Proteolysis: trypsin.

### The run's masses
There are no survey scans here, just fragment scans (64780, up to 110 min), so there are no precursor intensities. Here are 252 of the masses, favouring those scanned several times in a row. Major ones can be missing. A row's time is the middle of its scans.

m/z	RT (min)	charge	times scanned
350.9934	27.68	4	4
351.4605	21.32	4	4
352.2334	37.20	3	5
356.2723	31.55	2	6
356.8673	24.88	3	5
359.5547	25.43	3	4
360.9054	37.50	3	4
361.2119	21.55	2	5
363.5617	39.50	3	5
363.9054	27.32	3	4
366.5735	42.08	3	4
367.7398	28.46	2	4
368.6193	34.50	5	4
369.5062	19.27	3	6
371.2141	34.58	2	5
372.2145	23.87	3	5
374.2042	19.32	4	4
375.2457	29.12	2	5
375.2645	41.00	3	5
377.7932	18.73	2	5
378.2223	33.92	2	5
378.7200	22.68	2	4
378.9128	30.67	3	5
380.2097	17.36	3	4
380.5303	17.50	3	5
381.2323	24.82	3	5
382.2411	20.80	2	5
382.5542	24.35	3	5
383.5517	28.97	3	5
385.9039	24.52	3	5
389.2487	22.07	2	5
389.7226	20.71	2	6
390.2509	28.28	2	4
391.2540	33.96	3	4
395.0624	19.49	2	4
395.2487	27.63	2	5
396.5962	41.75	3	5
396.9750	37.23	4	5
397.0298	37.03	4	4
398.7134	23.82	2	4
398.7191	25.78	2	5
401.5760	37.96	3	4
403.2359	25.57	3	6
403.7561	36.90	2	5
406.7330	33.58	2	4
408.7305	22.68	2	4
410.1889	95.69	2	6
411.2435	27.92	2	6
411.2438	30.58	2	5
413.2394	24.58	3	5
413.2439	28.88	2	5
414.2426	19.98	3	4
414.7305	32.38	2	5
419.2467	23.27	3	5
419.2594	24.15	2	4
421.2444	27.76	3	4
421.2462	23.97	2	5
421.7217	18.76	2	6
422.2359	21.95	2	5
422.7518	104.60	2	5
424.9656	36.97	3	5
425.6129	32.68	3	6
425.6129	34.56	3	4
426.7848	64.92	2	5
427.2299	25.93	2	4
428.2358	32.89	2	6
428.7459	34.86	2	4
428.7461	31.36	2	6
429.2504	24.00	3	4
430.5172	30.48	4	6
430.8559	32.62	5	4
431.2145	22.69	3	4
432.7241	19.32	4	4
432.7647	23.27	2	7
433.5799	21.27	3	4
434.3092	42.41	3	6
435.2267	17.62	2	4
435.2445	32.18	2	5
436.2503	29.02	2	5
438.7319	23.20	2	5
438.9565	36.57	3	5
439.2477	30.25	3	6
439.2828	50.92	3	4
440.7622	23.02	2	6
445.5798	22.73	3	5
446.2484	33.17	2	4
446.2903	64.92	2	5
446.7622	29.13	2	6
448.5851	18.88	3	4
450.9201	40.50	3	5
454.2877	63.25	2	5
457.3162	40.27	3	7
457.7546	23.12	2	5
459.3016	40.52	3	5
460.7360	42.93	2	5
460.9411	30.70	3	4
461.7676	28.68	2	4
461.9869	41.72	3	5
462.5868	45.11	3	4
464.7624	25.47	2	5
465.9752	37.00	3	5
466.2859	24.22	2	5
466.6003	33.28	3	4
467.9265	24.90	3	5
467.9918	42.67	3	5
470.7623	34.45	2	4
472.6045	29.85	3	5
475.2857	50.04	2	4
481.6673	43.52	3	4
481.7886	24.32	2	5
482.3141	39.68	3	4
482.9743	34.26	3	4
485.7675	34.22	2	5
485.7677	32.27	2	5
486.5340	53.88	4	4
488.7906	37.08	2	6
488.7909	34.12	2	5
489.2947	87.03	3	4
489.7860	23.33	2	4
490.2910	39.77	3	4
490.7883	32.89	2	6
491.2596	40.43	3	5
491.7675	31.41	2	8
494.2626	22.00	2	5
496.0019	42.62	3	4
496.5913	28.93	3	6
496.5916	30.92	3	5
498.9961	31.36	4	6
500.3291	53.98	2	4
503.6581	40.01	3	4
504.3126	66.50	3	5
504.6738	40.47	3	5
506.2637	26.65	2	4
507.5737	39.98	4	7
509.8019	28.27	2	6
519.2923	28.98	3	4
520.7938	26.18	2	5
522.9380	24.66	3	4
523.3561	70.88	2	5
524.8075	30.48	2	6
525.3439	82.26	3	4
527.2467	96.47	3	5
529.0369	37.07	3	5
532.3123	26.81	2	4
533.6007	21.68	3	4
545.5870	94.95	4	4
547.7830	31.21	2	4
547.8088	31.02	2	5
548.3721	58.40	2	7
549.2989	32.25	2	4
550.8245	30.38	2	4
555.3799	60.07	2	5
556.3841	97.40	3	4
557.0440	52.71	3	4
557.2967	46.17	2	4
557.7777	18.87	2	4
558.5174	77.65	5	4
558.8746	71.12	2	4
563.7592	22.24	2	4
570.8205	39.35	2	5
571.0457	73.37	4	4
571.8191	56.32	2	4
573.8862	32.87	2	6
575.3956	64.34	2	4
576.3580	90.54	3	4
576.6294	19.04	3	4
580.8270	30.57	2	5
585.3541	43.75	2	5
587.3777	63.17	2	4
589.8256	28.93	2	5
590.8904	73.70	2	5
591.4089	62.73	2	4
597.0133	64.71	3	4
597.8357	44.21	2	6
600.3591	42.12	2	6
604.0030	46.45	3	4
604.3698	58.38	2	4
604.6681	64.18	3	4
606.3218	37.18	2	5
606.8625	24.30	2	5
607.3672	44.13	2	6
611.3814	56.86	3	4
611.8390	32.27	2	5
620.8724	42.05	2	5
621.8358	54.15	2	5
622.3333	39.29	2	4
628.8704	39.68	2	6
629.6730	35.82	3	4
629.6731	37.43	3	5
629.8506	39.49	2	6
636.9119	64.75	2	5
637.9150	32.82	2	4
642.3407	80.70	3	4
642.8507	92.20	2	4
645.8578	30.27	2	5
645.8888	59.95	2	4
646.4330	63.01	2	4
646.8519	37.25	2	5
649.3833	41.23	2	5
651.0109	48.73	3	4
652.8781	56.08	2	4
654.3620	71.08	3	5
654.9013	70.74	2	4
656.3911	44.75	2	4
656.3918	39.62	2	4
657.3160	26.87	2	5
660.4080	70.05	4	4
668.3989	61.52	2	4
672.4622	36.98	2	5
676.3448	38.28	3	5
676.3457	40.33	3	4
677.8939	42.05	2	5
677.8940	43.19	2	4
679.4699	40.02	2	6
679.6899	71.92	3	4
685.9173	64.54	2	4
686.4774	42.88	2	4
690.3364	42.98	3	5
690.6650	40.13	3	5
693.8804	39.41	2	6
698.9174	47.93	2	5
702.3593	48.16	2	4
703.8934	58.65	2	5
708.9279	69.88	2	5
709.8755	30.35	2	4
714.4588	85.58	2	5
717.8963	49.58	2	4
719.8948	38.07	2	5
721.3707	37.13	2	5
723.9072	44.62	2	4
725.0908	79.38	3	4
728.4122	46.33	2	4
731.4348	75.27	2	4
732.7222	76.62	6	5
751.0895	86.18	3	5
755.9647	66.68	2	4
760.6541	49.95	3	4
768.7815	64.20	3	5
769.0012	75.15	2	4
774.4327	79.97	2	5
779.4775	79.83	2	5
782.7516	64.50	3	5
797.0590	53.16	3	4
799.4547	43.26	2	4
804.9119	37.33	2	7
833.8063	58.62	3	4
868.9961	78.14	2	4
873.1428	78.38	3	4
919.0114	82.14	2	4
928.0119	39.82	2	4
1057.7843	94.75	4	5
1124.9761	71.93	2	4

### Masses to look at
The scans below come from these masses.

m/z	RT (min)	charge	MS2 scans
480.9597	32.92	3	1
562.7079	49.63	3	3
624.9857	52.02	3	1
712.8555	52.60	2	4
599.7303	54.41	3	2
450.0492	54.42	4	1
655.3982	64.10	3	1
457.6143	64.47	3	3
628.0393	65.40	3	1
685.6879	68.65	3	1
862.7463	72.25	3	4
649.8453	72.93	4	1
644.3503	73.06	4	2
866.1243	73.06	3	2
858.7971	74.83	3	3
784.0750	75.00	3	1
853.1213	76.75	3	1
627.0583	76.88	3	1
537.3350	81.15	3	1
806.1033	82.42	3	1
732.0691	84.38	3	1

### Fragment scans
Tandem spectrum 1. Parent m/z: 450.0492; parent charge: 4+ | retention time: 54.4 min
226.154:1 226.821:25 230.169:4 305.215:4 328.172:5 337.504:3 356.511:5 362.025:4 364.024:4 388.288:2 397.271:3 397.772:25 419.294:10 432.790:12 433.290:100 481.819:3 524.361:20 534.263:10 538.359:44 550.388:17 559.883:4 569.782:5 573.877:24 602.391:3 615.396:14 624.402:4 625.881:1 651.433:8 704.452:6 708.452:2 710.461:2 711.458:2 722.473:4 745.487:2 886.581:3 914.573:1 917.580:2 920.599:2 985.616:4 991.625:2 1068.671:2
Plausible peptides:
  [TMTpro]-GK[TMTpro]APLATVK[TMTpro], 0.99
Interpreted peaks: cleaved tag 305.22; b2²⁺ 397.77; b3²⁺ 433.29; b4²⁺ 481.82; b5²⁺ 538.36; y2 550.39; b6²⁺ 573.88; b7-H2O²⁺ 615.40; b7²⁺ 624.40; y3 651.43; y4 722.47

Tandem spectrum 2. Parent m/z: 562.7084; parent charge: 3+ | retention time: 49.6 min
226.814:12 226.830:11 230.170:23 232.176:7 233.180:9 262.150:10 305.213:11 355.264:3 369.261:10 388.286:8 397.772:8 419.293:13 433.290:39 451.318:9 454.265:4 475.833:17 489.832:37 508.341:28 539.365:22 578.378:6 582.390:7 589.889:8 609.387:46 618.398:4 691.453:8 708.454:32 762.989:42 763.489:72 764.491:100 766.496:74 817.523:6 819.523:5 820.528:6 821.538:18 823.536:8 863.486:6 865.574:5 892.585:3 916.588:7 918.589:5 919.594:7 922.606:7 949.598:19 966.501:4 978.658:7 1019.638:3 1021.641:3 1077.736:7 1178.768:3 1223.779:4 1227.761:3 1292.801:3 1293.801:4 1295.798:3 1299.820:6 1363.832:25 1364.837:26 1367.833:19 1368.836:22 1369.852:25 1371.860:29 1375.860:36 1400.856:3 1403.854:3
Plausible peptides:
  [TMTpro]-K[TMTpro]GAIVTGK[TMTpro], 0.99
Interpreted peaks: cleaved tag 305.21; b1²⁺ 369.26; b2²⁺ 397.77; b3²⁺ 433.29; y1 451.32; b4²⁺ 489.83; y2 508.34; b5²⁺ 539.37; b6²⁺ 589.89; y3 609.39; b7²⁺ 618.40; y4 708.45; y5 821.54; b3 865.57; y6 892.59; y7 949.60; b4 978.66; b6 1178.77

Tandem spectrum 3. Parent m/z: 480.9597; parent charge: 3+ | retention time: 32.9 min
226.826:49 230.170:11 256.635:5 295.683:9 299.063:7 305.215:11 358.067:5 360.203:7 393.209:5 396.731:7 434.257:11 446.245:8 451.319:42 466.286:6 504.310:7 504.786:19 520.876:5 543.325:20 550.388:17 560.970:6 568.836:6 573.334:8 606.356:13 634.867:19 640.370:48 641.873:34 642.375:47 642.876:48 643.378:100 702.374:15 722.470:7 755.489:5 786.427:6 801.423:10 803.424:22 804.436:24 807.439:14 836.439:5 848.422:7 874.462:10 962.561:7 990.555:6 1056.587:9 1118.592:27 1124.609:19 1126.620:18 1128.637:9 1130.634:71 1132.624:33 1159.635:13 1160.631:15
Plausible peptides:
  [TMTpro]-ERETAVK[TMTpro], 0.75
  other, 0.25
Interpreted peaks: b2²⁺ 295.68; cleaved tag 305.22; b3²⁺ 360.20; b1 434.26; b5²⁺ 446.25; y1 451.32; y6²⁺ 504.31; y2 550.39; b2-NH3 573.33; b3-NH3 702.37; y4 722.47; b4-NH3 803.42; b5-NH3 874.46; a6 962.56; b6 990.56

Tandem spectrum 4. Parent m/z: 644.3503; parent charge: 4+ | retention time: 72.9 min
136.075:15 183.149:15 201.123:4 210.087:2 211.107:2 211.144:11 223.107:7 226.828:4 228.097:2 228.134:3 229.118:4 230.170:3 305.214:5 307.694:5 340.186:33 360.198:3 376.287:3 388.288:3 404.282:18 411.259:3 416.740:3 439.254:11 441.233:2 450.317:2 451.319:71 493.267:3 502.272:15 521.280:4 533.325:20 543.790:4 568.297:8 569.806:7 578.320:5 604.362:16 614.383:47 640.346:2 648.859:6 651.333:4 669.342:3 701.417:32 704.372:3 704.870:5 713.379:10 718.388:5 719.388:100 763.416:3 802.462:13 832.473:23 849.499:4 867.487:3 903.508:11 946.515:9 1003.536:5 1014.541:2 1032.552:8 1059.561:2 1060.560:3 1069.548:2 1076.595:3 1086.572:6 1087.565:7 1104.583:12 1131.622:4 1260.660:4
Plausible peptides:
  [TMTpro]-VEADLNGTPIEVETTSYK[TMTpro], 0.99
Interpreted peaks: imm(Y) 136.08; internal-PI-CO 183.15; internal-DL-CO 201.12; internal-PI 211.14; internal-LN 228.13; internal-DL 229.12; cleaved tag 305.21; y2²⁺ 307.69; internal-PIE 340.19; a1 376.29; b1 404.28; internal-PIEV 439.25; internal-TPIE 441.23; y1 451.32; b2 533.33; internal-PIEVE 568.30; b3 604.36; y2 614.38; internal-PIEVET 669.34; y3 701.42; b4 719.39; y4 802.46; b5 832.47; y5 903.51; b6 946.52; b7 1003.54; y6-H2O 1014.54; y6 1032.55; a8 1076.60; b8-H2O 1086.57; b8-NH3 1087.57; b8 1104.58; y7 1131.62; y8 1260.66

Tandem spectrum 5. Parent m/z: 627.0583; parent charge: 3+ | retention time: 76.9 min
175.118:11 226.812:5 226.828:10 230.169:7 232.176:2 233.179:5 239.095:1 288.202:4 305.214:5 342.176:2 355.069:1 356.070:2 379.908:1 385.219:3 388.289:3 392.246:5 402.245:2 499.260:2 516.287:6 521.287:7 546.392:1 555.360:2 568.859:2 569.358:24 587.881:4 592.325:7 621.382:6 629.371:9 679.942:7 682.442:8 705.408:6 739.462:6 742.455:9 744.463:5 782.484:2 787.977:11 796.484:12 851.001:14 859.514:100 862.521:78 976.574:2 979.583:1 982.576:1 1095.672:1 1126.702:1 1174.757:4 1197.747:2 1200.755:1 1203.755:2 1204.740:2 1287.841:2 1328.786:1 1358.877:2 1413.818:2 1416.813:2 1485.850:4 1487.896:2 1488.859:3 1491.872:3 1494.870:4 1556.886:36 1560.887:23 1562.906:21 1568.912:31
Plausible peptides:
  [TMTpro]-SEALK[TMTpro]ILNNIR, 0.99
Interpreted peaks: y1 175.12; y2 288.20; cleaved tag 305.21; internal-LNN 342.18; y3-NH3 385.22; b1 392.25; y3 402.25; y4-NH3 499.26; y4 516.29; b2 521.29; b5²⁺ 569.36; y7²⁺ 587.88; b3 592.33; parent-NH3³⁺ 621.38; y5 629.37; y9²⁺ 679.94; b7²⁺ 682.44; b4 705.41; b8²⁺ 739.46; y6 742.46; y10²⁺ 744.46; b9-NH3²⁺ 787.98; b9²⁺ 796.48; y7 1174.76; y8 1287.84; y9 1358.88

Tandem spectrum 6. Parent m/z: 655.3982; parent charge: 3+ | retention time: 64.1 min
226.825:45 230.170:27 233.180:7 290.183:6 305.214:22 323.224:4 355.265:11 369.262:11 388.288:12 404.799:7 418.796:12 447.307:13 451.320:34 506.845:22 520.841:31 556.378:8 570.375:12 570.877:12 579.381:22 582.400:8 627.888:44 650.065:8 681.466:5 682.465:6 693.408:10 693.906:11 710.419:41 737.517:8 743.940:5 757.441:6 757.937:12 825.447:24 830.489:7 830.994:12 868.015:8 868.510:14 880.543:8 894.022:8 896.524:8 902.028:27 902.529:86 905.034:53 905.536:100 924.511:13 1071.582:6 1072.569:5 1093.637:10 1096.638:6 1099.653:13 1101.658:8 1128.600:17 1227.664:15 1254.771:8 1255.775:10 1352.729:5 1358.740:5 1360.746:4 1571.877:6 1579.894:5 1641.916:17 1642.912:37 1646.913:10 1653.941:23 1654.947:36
Plausible peptides:
  [TMTpro]-K[TMTpro]VGFVDMQK[TMTpro], 0.99
Interpreted peaks: cleaved tag 305.21; b1²⁺ 369.26; b2²⁺ 418.80; b3²⁺ 447.31; y1 451.32; b4²⁺ 520.84; b5²⁺ 570.38; b5²⁺ M+1 570.88; y2 579.38; b6²⁺ 627.89; b7²⁺ 693.41; b7²⁺ M+1 693.91; y3 710.42; b1 737.52; b8²⁺ 757.44; y4 825.45; y5 924.51; y6 1071.58; y7 1128.60; y8 1227.66; b6 1254.77; b6 M+1 1255.78

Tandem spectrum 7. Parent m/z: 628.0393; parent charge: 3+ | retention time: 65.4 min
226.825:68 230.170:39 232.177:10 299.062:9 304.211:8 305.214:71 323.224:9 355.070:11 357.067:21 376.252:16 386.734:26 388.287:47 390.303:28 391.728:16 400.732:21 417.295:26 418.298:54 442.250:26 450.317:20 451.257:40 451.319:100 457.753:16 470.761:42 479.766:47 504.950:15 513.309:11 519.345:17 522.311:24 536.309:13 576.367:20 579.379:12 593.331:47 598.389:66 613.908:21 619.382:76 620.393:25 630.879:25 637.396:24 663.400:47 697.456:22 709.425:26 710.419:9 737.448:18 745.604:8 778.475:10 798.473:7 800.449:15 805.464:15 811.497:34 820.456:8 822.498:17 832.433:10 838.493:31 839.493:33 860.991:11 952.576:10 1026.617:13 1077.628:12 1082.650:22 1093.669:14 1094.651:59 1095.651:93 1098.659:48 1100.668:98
Plausible peptides:
  [TMTpro]-ALSSHTGINVFK[TMTpro], 0.99
Interpreted peaks: cleaved tag 305.21; b1 376.25; b5-H2O²⁺ 391.73; b5²⁺ 400.73; b6-H2O²⁺ 442.25; b6²⁺ 451.26; y1 451.32; b7-H2O²⁺ 470.76; b7²⁺ 479.77; b8²⁺ 536.31; b3 576.37; b9²⁺ 593.33; y2 598.39; b4 663.40; y3 697.46; y4 811.50; y7 1082.65

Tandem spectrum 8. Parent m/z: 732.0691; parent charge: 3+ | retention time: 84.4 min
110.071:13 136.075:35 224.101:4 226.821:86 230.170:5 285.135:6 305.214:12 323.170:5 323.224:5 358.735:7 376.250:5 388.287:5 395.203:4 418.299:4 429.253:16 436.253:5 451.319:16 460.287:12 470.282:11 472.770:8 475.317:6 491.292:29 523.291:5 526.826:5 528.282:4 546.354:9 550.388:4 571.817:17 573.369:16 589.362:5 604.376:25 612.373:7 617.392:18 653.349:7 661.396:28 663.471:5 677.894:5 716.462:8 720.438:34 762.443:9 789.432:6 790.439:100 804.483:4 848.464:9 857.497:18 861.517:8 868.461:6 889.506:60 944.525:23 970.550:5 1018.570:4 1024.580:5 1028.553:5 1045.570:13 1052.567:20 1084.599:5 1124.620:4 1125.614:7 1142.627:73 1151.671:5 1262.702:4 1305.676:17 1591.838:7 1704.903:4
Plausible peptides:
  [TMTpro]-WIGEVYPTSHFLTIAR, 0.99
Interpreted peaks: imm(H) 110.07; imm(Y) 136.08; internal-HF 285.14; cleaved tag 305.21; y7²⁺ 429.25; y4 460.29; y8²⁺ 472.77; b1 491.29; y9²⁺ 523.29; y10²⁺ 571.82; y5 573.37; b2 604.38; y11²⁺ 653.35; b3 661.40; y6 720.44; a4 762.44; b4 790.44; y7 857.50; a5 861.52; b5 889.51; y8 944.53; a6 1024.58; y9-NH3 1028.55; y9 1045.57; b6 1052.57; y10-H2O 1124.62; y10 1142.63

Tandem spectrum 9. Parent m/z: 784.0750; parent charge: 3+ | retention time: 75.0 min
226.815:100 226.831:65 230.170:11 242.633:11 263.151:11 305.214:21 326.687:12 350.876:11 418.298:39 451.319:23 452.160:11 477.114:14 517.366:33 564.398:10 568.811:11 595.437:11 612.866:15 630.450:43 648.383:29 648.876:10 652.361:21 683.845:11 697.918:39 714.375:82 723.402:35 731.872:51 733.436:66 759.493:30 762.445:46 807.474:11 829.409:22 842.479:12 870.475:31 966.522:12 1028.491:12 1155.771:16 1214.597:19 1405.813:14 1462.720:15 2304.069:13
Plausible peptides:
  [TMTpro]-LVIEM[Oxidation]ETNGTIDPEEAIR, 0.90
Interpreted peaks: cleaved tag 305.21; b1 418.30; b2 517.37; b3 630.45; y6 714.38; b4 759.49; y7 829.41; y11 1214.60

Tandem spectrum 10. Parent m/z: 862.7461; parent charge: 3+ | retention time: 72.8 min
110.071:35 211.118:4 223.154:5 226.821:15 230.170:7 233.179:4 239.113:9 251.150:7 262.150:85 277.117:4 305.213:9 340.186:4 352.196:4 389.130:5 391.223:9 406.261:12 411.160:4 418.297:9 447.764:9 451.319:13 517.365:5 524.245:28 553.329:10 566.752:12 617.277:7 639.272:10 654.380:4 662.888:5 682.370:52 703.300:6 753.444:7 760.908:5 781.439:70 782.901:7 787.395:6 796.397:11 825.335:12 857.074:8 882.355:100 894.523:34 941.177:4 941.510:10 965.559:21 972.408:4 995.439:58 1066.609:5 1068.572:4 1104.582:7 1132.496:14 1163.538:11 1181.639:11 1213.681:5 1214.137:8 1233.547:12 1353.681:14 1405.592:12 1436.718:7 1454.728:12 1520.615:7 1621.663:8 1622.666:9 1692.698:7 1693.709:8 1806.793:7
Plausible peptides: unassigned

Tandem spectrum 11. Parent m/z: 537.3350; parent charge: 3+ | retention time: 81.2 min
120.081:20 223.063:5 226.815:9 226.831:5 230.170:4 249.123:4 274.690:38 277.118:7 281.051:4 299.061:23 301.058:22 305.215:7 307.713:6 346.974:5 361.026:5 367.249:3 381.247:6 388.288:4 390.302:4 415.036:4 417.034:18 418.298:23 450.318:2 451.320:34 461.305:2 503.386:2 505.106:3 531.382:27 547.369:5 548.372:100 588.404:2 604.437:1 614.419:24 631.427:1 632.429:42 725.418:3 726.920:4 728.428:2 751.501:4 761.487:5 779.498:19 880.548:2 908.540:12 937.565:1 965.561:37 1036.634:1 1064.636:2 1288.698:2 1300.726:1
Plausible peptides: no reliable match

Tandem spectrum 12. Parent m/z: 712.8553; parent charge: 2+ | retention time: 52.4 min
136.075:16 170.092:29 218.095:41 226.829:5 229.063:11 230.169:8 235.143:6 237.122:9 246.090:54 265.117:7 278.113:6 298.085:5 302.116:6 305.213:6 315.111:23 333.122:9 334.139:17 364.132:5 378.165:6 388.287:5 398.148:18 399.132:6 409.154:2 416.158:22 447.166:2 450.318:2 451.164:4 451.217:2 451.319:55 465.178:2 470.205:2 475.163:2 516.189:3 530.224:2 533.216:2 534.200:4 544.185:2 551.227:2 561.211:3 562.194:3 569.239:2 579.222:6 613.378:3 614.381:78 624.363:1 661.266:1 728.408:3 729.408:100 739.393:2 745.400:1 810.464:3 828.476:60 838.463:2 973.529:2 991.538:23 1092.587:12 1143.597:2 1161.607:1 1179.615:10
Plausible peptides:
  NMSTYVDYK[TMTpro], 0.99
Interpreted peaks: imm(Y) 136.08; a2 218.10; b2-NH3 229.06; internal-TY-CO 237.12; b2 246.09; internal-TY 265.12; cleaved tag 305.21; b3-H2O 315.11; b3 333.12; internal-YVD 378.17; b4-H2O 416.16; internal-STYV 451.22; y1 451.32; b5-H2O 579.22; y2 614.38; y3 729.41; y4-H2O 810.46; y4 828.48; y5-H2O 973.53; y5 991.54; y6 1092.59; y7-H2O 1161.61; y7 1179.62

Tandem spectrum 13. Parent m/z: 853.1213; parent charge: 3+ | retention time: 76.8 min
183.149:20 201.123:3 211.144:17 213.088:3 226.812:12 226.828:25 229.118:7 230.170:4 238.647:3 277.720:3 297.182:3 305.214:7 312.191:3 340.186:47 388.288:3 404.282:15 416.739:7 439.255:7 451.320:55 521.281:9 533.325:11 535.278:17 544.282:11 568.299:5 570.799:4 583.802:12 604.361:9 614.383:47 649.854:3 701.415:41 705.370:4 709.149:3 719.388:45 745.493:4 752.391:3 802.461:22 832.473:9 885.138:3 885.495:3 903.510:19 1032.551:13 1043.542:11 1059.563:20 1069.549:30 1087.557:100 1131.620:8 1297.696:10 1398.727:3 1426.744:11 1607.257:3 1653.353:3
Relative to scan 4, the neutral mass is about 17.03 Da lighter. Shared peaks include scan 4's b5, y1, y2, y3, y4, y5, y6 and y7. Moved by the same mass: that scan's b8 to 1087.56.
Plausible peptides:
  [TMTpro]-VEADLN[Ammonia-loss]GTPIEVETTSYK[TMTpro], 0.70
  other, 0.30
Interpreted peaks: internal-PI-CO 183.15; internal-DL-CO 201.12; internal-PI 211.14; internal-DL 229.12; cleaved tag 305.21; internal-TPI 312.19; internal-PIE 340.19; b1 404.28; internal-PIEV 439.26; y1 451.32; b2 533.33; internal-PIEVE 568.30; b3 604.36; y2 614.38; y3 701.42; b4 719.39; y4 802.46; b5 832.47; y5-H2O 885.50; y5 903.51; y6 1032.55; a8 1059.56; b8-H2O 1069.55; b8 1087.56; y7 1131.62; b10 1297.70; b11 1426.74

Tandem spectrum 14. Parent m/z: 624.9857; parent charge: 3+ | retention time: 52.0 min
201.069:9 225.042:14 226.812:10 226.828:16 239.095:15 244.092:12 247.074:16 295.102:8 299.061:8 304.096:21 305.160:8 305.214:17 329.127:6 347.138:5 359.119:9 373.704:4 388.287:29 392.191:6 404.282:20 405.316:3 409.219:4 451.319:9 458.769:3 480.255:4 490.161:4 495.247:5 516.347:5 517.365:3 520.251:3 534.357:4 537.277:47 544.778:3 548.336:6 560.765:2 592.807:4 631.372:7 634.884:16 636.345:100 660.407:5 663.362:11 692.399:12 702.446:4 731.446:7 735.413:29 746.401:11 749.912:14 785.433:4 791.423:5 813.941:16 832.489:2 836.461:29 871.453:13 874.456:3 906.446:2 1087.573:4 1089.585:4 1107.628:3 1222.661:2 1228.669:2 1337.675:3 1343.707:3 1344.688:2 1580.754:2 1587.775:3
Plausible peptides:
  MDGADDK[TMTpro]TVVGASFR, 0.99
Interpreted peaks: internal-DGA 244.09; b2 247.07; b3 304.10; y2-NH3 305.16; cleaved tag 305.21; internal-DGAD 359.12; y3-NH3 392.19; y3 409.22; y4 480.26; b5 490.16; internal-K[TMTpro]T-H2O 516.35; y5-NH3 520.25; internal-K[TMTpro]T 534.36; y5 537.28; internal-DK[TMTpro] 548.34; b8-H2O²⁺ 560.77; y9²⁺ 634.88; y6 636.35; internal-DDK[TMTpro] 663.36; y10²⁺ 692.40; y7 735.41; y11²⁺ 749.91; y12²⁺ 785.43; y13²⁺ 813.94; y8 836.46; y14²⁺ 871.45

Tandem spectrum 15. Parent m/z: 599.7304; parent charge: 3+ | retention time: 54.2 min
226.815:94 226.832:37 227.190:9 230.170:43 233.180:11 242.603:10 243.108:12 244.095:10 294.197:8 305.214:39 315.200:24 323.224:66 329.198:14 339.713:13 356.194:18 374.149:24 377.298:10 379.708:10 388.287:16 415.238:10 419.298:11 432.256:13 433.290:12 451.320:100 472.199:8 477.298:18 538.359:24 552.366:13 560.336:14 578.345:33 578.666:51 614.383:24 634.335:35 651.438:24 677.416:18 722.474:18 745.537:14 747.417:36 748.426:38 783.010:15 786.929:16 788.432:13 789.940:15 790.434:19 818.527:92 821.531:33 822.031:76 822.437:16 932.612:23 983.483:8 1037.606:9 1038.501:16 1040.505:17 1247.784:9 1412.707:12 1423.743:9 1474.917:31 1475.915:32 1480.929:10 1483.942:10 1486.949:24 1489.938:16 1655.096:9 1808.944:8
The same neutral mass as scan 1, at another charge and at about the same time. Recurring here: that scan's b3²⁺, b5²⁺, y3 and y4.
Plausible peptides:
  [TMTpro]-GK[TMTpro]APLATVK[TMTpro], 0.95
Interpreted peaks: cleaved tag 305.21; b3²⁺ 433.29; y1 451.32; b5²⁺ 538.36; y3 651.44; y4 722.47; y5-NH3 818.53; y6 932.61; b7 1247.78

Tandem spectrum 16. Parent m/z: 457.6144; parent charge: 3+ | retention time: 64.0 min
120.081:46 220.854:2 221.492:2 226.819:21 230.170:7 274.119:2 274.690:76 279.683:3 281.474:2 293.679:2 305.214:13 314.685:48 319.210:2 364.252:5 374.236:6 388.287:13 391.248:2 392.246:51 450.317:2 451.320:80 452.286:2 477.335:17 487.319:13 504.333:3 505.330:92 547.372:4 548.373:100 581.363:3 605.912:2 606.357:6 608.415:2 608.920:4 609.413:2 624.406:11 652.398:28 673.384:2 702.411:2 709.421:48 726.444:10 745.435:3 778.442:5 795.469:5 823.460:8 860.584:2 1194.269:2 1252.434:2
Plausible peptides:
  [TMTpro]-SLFGNPK[TMTpro], 0.95
Interpreted peaks: imm(F) 120.08; y2²⁺ 274.69; cleaved tag 305.21; a1 364.25; b1 392.25; y1 451.32; a2 477.34; b2-H2O 487.32; b2 505.33; y2 548.37; a3 624.41; b3 652.40; y4-NH3 702.41; b4 709.42; a5 795.47; b5 823.46

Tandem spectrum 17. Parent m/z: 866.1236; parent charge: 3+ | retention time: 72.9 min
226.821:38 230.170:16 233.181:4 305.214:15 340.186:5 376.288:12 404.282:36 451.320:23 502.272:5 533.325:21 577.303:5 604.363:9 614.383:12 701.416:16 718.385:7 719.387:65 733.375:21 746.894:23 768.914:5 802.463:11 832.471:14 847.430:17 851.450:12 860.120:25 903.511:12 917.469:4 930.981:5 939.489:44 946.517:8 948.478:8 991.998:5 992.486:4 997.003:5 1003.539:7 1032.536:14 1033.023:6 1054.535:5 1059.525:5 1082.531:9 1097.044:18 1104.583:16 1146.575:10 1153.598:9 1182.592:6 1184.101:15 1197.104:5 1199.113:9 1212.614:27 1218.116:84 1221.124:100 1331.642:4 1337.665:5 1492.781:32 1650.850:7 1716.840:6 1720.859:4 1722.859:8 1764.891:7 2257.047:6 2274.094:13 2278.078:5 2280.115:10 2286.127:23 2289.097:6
Against scan 4, this peptide measures about 21.98 Da heavier. Shared peaks include scan 4's b6, b7, b8, y1, y2, y3, y4 and y5. Moved by the same mass: that scan's y6 to 1054.54, y7 to 1153.60.
Plausible peptides:
  [TMTpro]-VEADLNGTPIEVETTSYK[TMTpro] and a sodium ion in place of a proton (+21.982 Da), position not fixed by the fragments, 0.90
Interpreted peaks: cleaved tag 305.21; internal-PIE 340.19; a1 376.29; b1 404.28; y1 451.32; b2 533.33; y7²⁺ 577.30; b3 604.36; y2 614.38; y3 701.42; b4 719.39; y10²⁺ 746.89; y4 802.46; b5 832.47; parent-H2O³⁺ 860.12; y5 903.51; y14-NH3²⁺ 930.98; y14²⁺ 939.49; b6 946.52; y15²⁺ 997.00; b7 1003.54; y6 1054.54; y17²⁺ 1097.04; b8 1104.58; y7 1153.60; y10 1492.78; y12 1650.85; y13 1764.89

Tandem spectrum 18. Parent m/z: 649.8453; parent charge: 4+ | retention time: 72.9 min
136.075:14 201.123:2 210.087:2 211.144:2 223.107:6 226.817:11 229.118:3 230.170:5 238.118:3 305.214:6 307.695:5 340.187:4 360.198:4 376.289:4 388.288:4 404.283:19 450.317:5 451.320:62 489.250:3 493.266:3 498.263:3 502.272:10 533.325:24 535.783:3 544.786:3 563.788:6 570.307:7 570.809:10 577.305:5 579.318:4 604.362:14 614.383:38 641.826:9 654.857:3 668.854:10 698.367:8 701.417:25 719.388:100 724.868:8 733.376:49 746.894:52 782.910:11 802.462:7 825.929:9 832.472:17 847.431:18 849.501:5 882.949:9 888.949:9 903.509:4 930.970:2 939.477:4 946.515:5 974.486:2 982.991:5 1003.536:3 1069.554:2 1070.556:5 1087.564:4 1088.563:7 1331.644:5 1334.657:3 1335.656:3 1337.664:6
Same neutral mass as scan 17, in a different charge state and at about the same time. A modification may sit on another residue here, which would move the fragments between the two sites. Shared peaks include that scan's b6, b7, y1, y2, y3, y4, y5 and y10²⁺.
Plausible peptides:
  [TMTpro]-VEADLNGTPIEVETTSYK[TMTpro], carrying a sodium ion in place of a proton (+21.982 Da) at an undetermined site, 0.90
Interpreted peaks: imm(Y) 136.08; internal-DL-CO 201.12; internal-PI 211.14; internal-DL 229.12; cleaved tag 305.21; y2²⁺ 307.70; a1 376.29; b1 404.28; y1 451.32; b2 533.33; b3 604.36; y2 614.38; y8²⁺ 641.83; y9²⁺ 698.37; y3 701.42; b4 719.39; y10²⁺ 746.89; y4 802.46; y12²⁺ 825.93; b5 832.47; y13²⁺ 882.95; y5 903.51; b6 946.52; b7 1003.54; b8-NH3 1087.56

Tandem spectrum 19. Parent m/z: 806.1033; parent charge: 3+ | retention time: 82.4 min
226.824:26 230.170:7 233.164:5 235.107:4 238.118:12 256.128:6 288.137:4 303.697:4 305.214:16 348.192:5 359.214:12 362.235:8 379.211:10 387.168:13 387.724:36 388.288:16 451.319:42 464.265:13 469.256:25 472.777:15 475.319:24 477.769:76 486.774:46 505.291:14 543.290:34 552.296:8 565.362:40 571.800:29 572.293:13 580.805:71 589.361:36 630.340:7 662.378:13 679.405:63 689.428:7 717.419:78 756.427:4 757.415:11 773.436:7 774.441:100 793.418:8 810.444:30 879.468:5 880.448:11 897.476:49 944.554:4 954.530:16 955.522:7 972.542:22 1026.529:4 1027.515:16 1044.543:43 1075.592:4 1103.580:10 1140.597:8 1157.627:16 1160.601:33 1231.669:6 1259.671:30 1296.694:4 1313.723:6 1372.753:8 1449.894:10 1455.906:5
Plausible peptides:
  [TMTpro]-GINQGPTMGVIFSMNNK[TMTpro], 0.99
Interpreted peaks: internal-FS 235.11; internal-GPT-H2O 238.12; internal-GPT 256.13; internal-MGV 288.14; cleaved tag 305.21; internal-IFS 348.19; b1 362.24; internal-GPTM 387.17; y1 451.32; b2 475.32; y2 565.36; b3 589.36; y3-NH3 662.38; y3 679.41; a4 689.43; b4 717.42; b5-H2O 756.43; b5-NH3 757.42; b5 774.44; y4-NH3 793.42; y4 810.44; y5-H2O 879.47; y5-NH3 880.45; y5 897.48; b7-H2O 954.53; b7-NH3 955.52; b7 972.54; y6-H2O 1026.53; y6-NH3 1027.52; y6 1044.54; a8 1075.59; b8 1103.58; y7-NH3 1140.60; y7 1157.63; b9 1160.60; a10 1231.67; b10 1259.67; y9-NH3 1296.69; y9 1313.72; b11 1372.75

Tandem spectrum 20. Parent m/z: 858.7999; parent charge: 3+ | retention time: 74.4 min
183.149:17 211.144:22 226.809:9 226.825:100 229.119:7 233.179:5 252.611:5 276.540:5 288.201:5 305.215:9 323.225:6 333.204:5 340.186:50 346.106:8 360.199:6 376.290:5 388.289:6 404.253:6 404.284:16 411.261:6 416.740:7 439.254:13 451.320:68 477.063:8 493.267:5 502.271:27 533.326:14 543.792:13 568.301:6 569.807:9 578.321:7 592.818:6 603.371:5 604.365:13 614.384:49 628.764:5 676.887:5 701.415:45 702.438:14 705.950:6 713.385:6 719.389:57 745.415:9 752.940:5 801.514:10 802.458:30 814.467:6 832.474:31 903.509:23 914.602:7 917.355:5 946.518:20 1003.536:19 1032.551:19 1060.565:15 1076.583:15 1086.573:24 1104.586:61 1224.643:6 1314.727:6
Same neutral mass as scan 4, at another charge, but 2 min later. Recurring here: that scan's b7, b8, y1, y2, y3, y4, y5 and y6.
Plausible peptides:
  [TMTpro]-VEADLNGTPIEVETTSYK[TMTpro], 0.99
Interpreted peaks: internal-PI-CO 183.15; internal-PI 211.14; internal-DL 229.12; cleaved tag 305.22; internal-PIE 340.19; a1 376.29; b1 404.28; internal-PIEV 439.25; y1 451.32; b2 533.33; internal-PIEVE 568.30; b3 604.37; y2 614.38; y3 701.42; b4 719.39; y4 802.46; b5-H2O 814.47; b5 832.47; y5 903.51; b6 946.52; b7 1003.54; y6 1032.55; b8-H2O 1086.57; b8 1104.59; b10 1314.73

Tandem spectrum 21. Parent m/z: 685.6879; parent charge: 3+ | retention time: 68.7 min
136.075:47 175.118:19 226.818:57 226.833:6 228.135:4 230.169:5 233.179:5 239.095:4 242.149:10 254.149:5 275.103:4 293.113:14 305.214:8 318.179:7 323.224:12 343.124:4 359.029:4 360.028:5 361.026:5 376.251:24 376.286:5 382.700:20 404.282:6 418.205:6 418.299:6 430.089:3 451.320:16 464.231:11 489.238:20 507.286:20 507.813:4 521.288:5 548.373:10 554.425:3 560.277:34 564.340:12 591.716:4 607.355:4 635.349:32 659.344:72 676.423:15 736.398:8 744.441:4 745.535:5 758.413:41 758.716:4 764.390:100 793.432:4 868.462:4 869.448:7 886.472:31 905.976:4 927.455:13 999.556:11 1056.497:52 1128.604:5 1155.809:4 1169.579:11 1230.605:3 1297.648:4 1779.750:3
Plausible peptides:
  [TMTpro]-AMQEYELQVVAAQDR, 0.99
Interpreted peaks: imm(Y) 136.08; y1 175.12; internal-QV 228.14; internal-LQ 242.15; internal-EY-H2O 275.10; internal-EY 293.11; cleaved tag 305.21; b1 376.25; y3 418.21; y4 489.24; b2 507.29; y5 560.28; a3 607.36; b3 635.35; y6 659.34; a4 736.40; y7 758.41; b4 764.39; y8-H2O 868.46; y8-NH3 869.45; y8 886.47; b5 927.46; y9 999.56; b6 1056.50; y10 1128.60; b7 1169.58; b8 1297.65

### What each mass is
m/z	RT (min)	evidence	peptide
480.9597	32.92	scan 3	[TMTpro]-ERETAVK[TMTpro] (uncertain)
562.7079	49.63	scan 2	[TMTpro]-K[TMTpro]GAIVTGK[TMTpro]
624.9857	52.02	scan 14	MDGADDK[TMTpro]TVVGASFR
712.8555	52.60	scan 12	NMSTYVDYK[TMTpro]
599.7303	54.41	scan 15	[TMTpro]-GK[TMTpro]APLATVK[TMTpro]
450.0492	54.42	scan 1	[TMTpro]-GK[TMTpro]APLATVK[TMTpro]
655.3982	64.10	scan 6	[TMTpro]-K[TMTpro]VGFVDMQK[TMTpro]
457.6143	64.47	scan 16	[TMTpro]-SLFGNPK[TMTpro]
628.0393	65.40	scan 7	[TMTpro]-ALSSHTGINVFK[TMTpro]
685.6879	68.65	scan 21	[TMTpro]-AMQEYELQVVAAQDR
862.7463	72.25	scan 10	unlabelled
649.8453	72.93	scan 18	[TMTpro]-VEADLNGTPIEVETTSYK[TMTpro], carrying a sodium ion in place of a proton (+21.982 Da) at an undetermined site
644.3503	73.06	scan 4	[TMTpro]-VEADLNGTPIEVETTSYK[TMTpro]
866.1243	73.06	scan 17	[TMTpro]-VEADLNGTPIEVETTSYK[TMTpro] + a sodium ion in place of a proton (+21.982 Da) (site open)
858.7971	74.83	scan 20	[TMTpro]-VEADLNGTPIEVETTSYK[TMTpro]
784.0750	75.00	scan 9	[TMTpro]-LVIEM[Oxidation]ETNGTIDPEEAIR
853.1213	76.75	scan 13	[TMTpro]-VEADLN[Ammonia-loss]GTPIEVETTSYK[TMTpro] (uncertain)
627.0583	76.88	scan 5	[TMTpro]-SEALK[TMTpro]ILNNIR
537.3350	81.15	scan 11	unlabelled
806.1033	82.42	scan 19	[TMTpro]-GINQGPTMGVIFSMNNK[TMTpro]
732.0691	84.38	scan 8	[TMTpro]-WIGEVYPTSHFLTIAR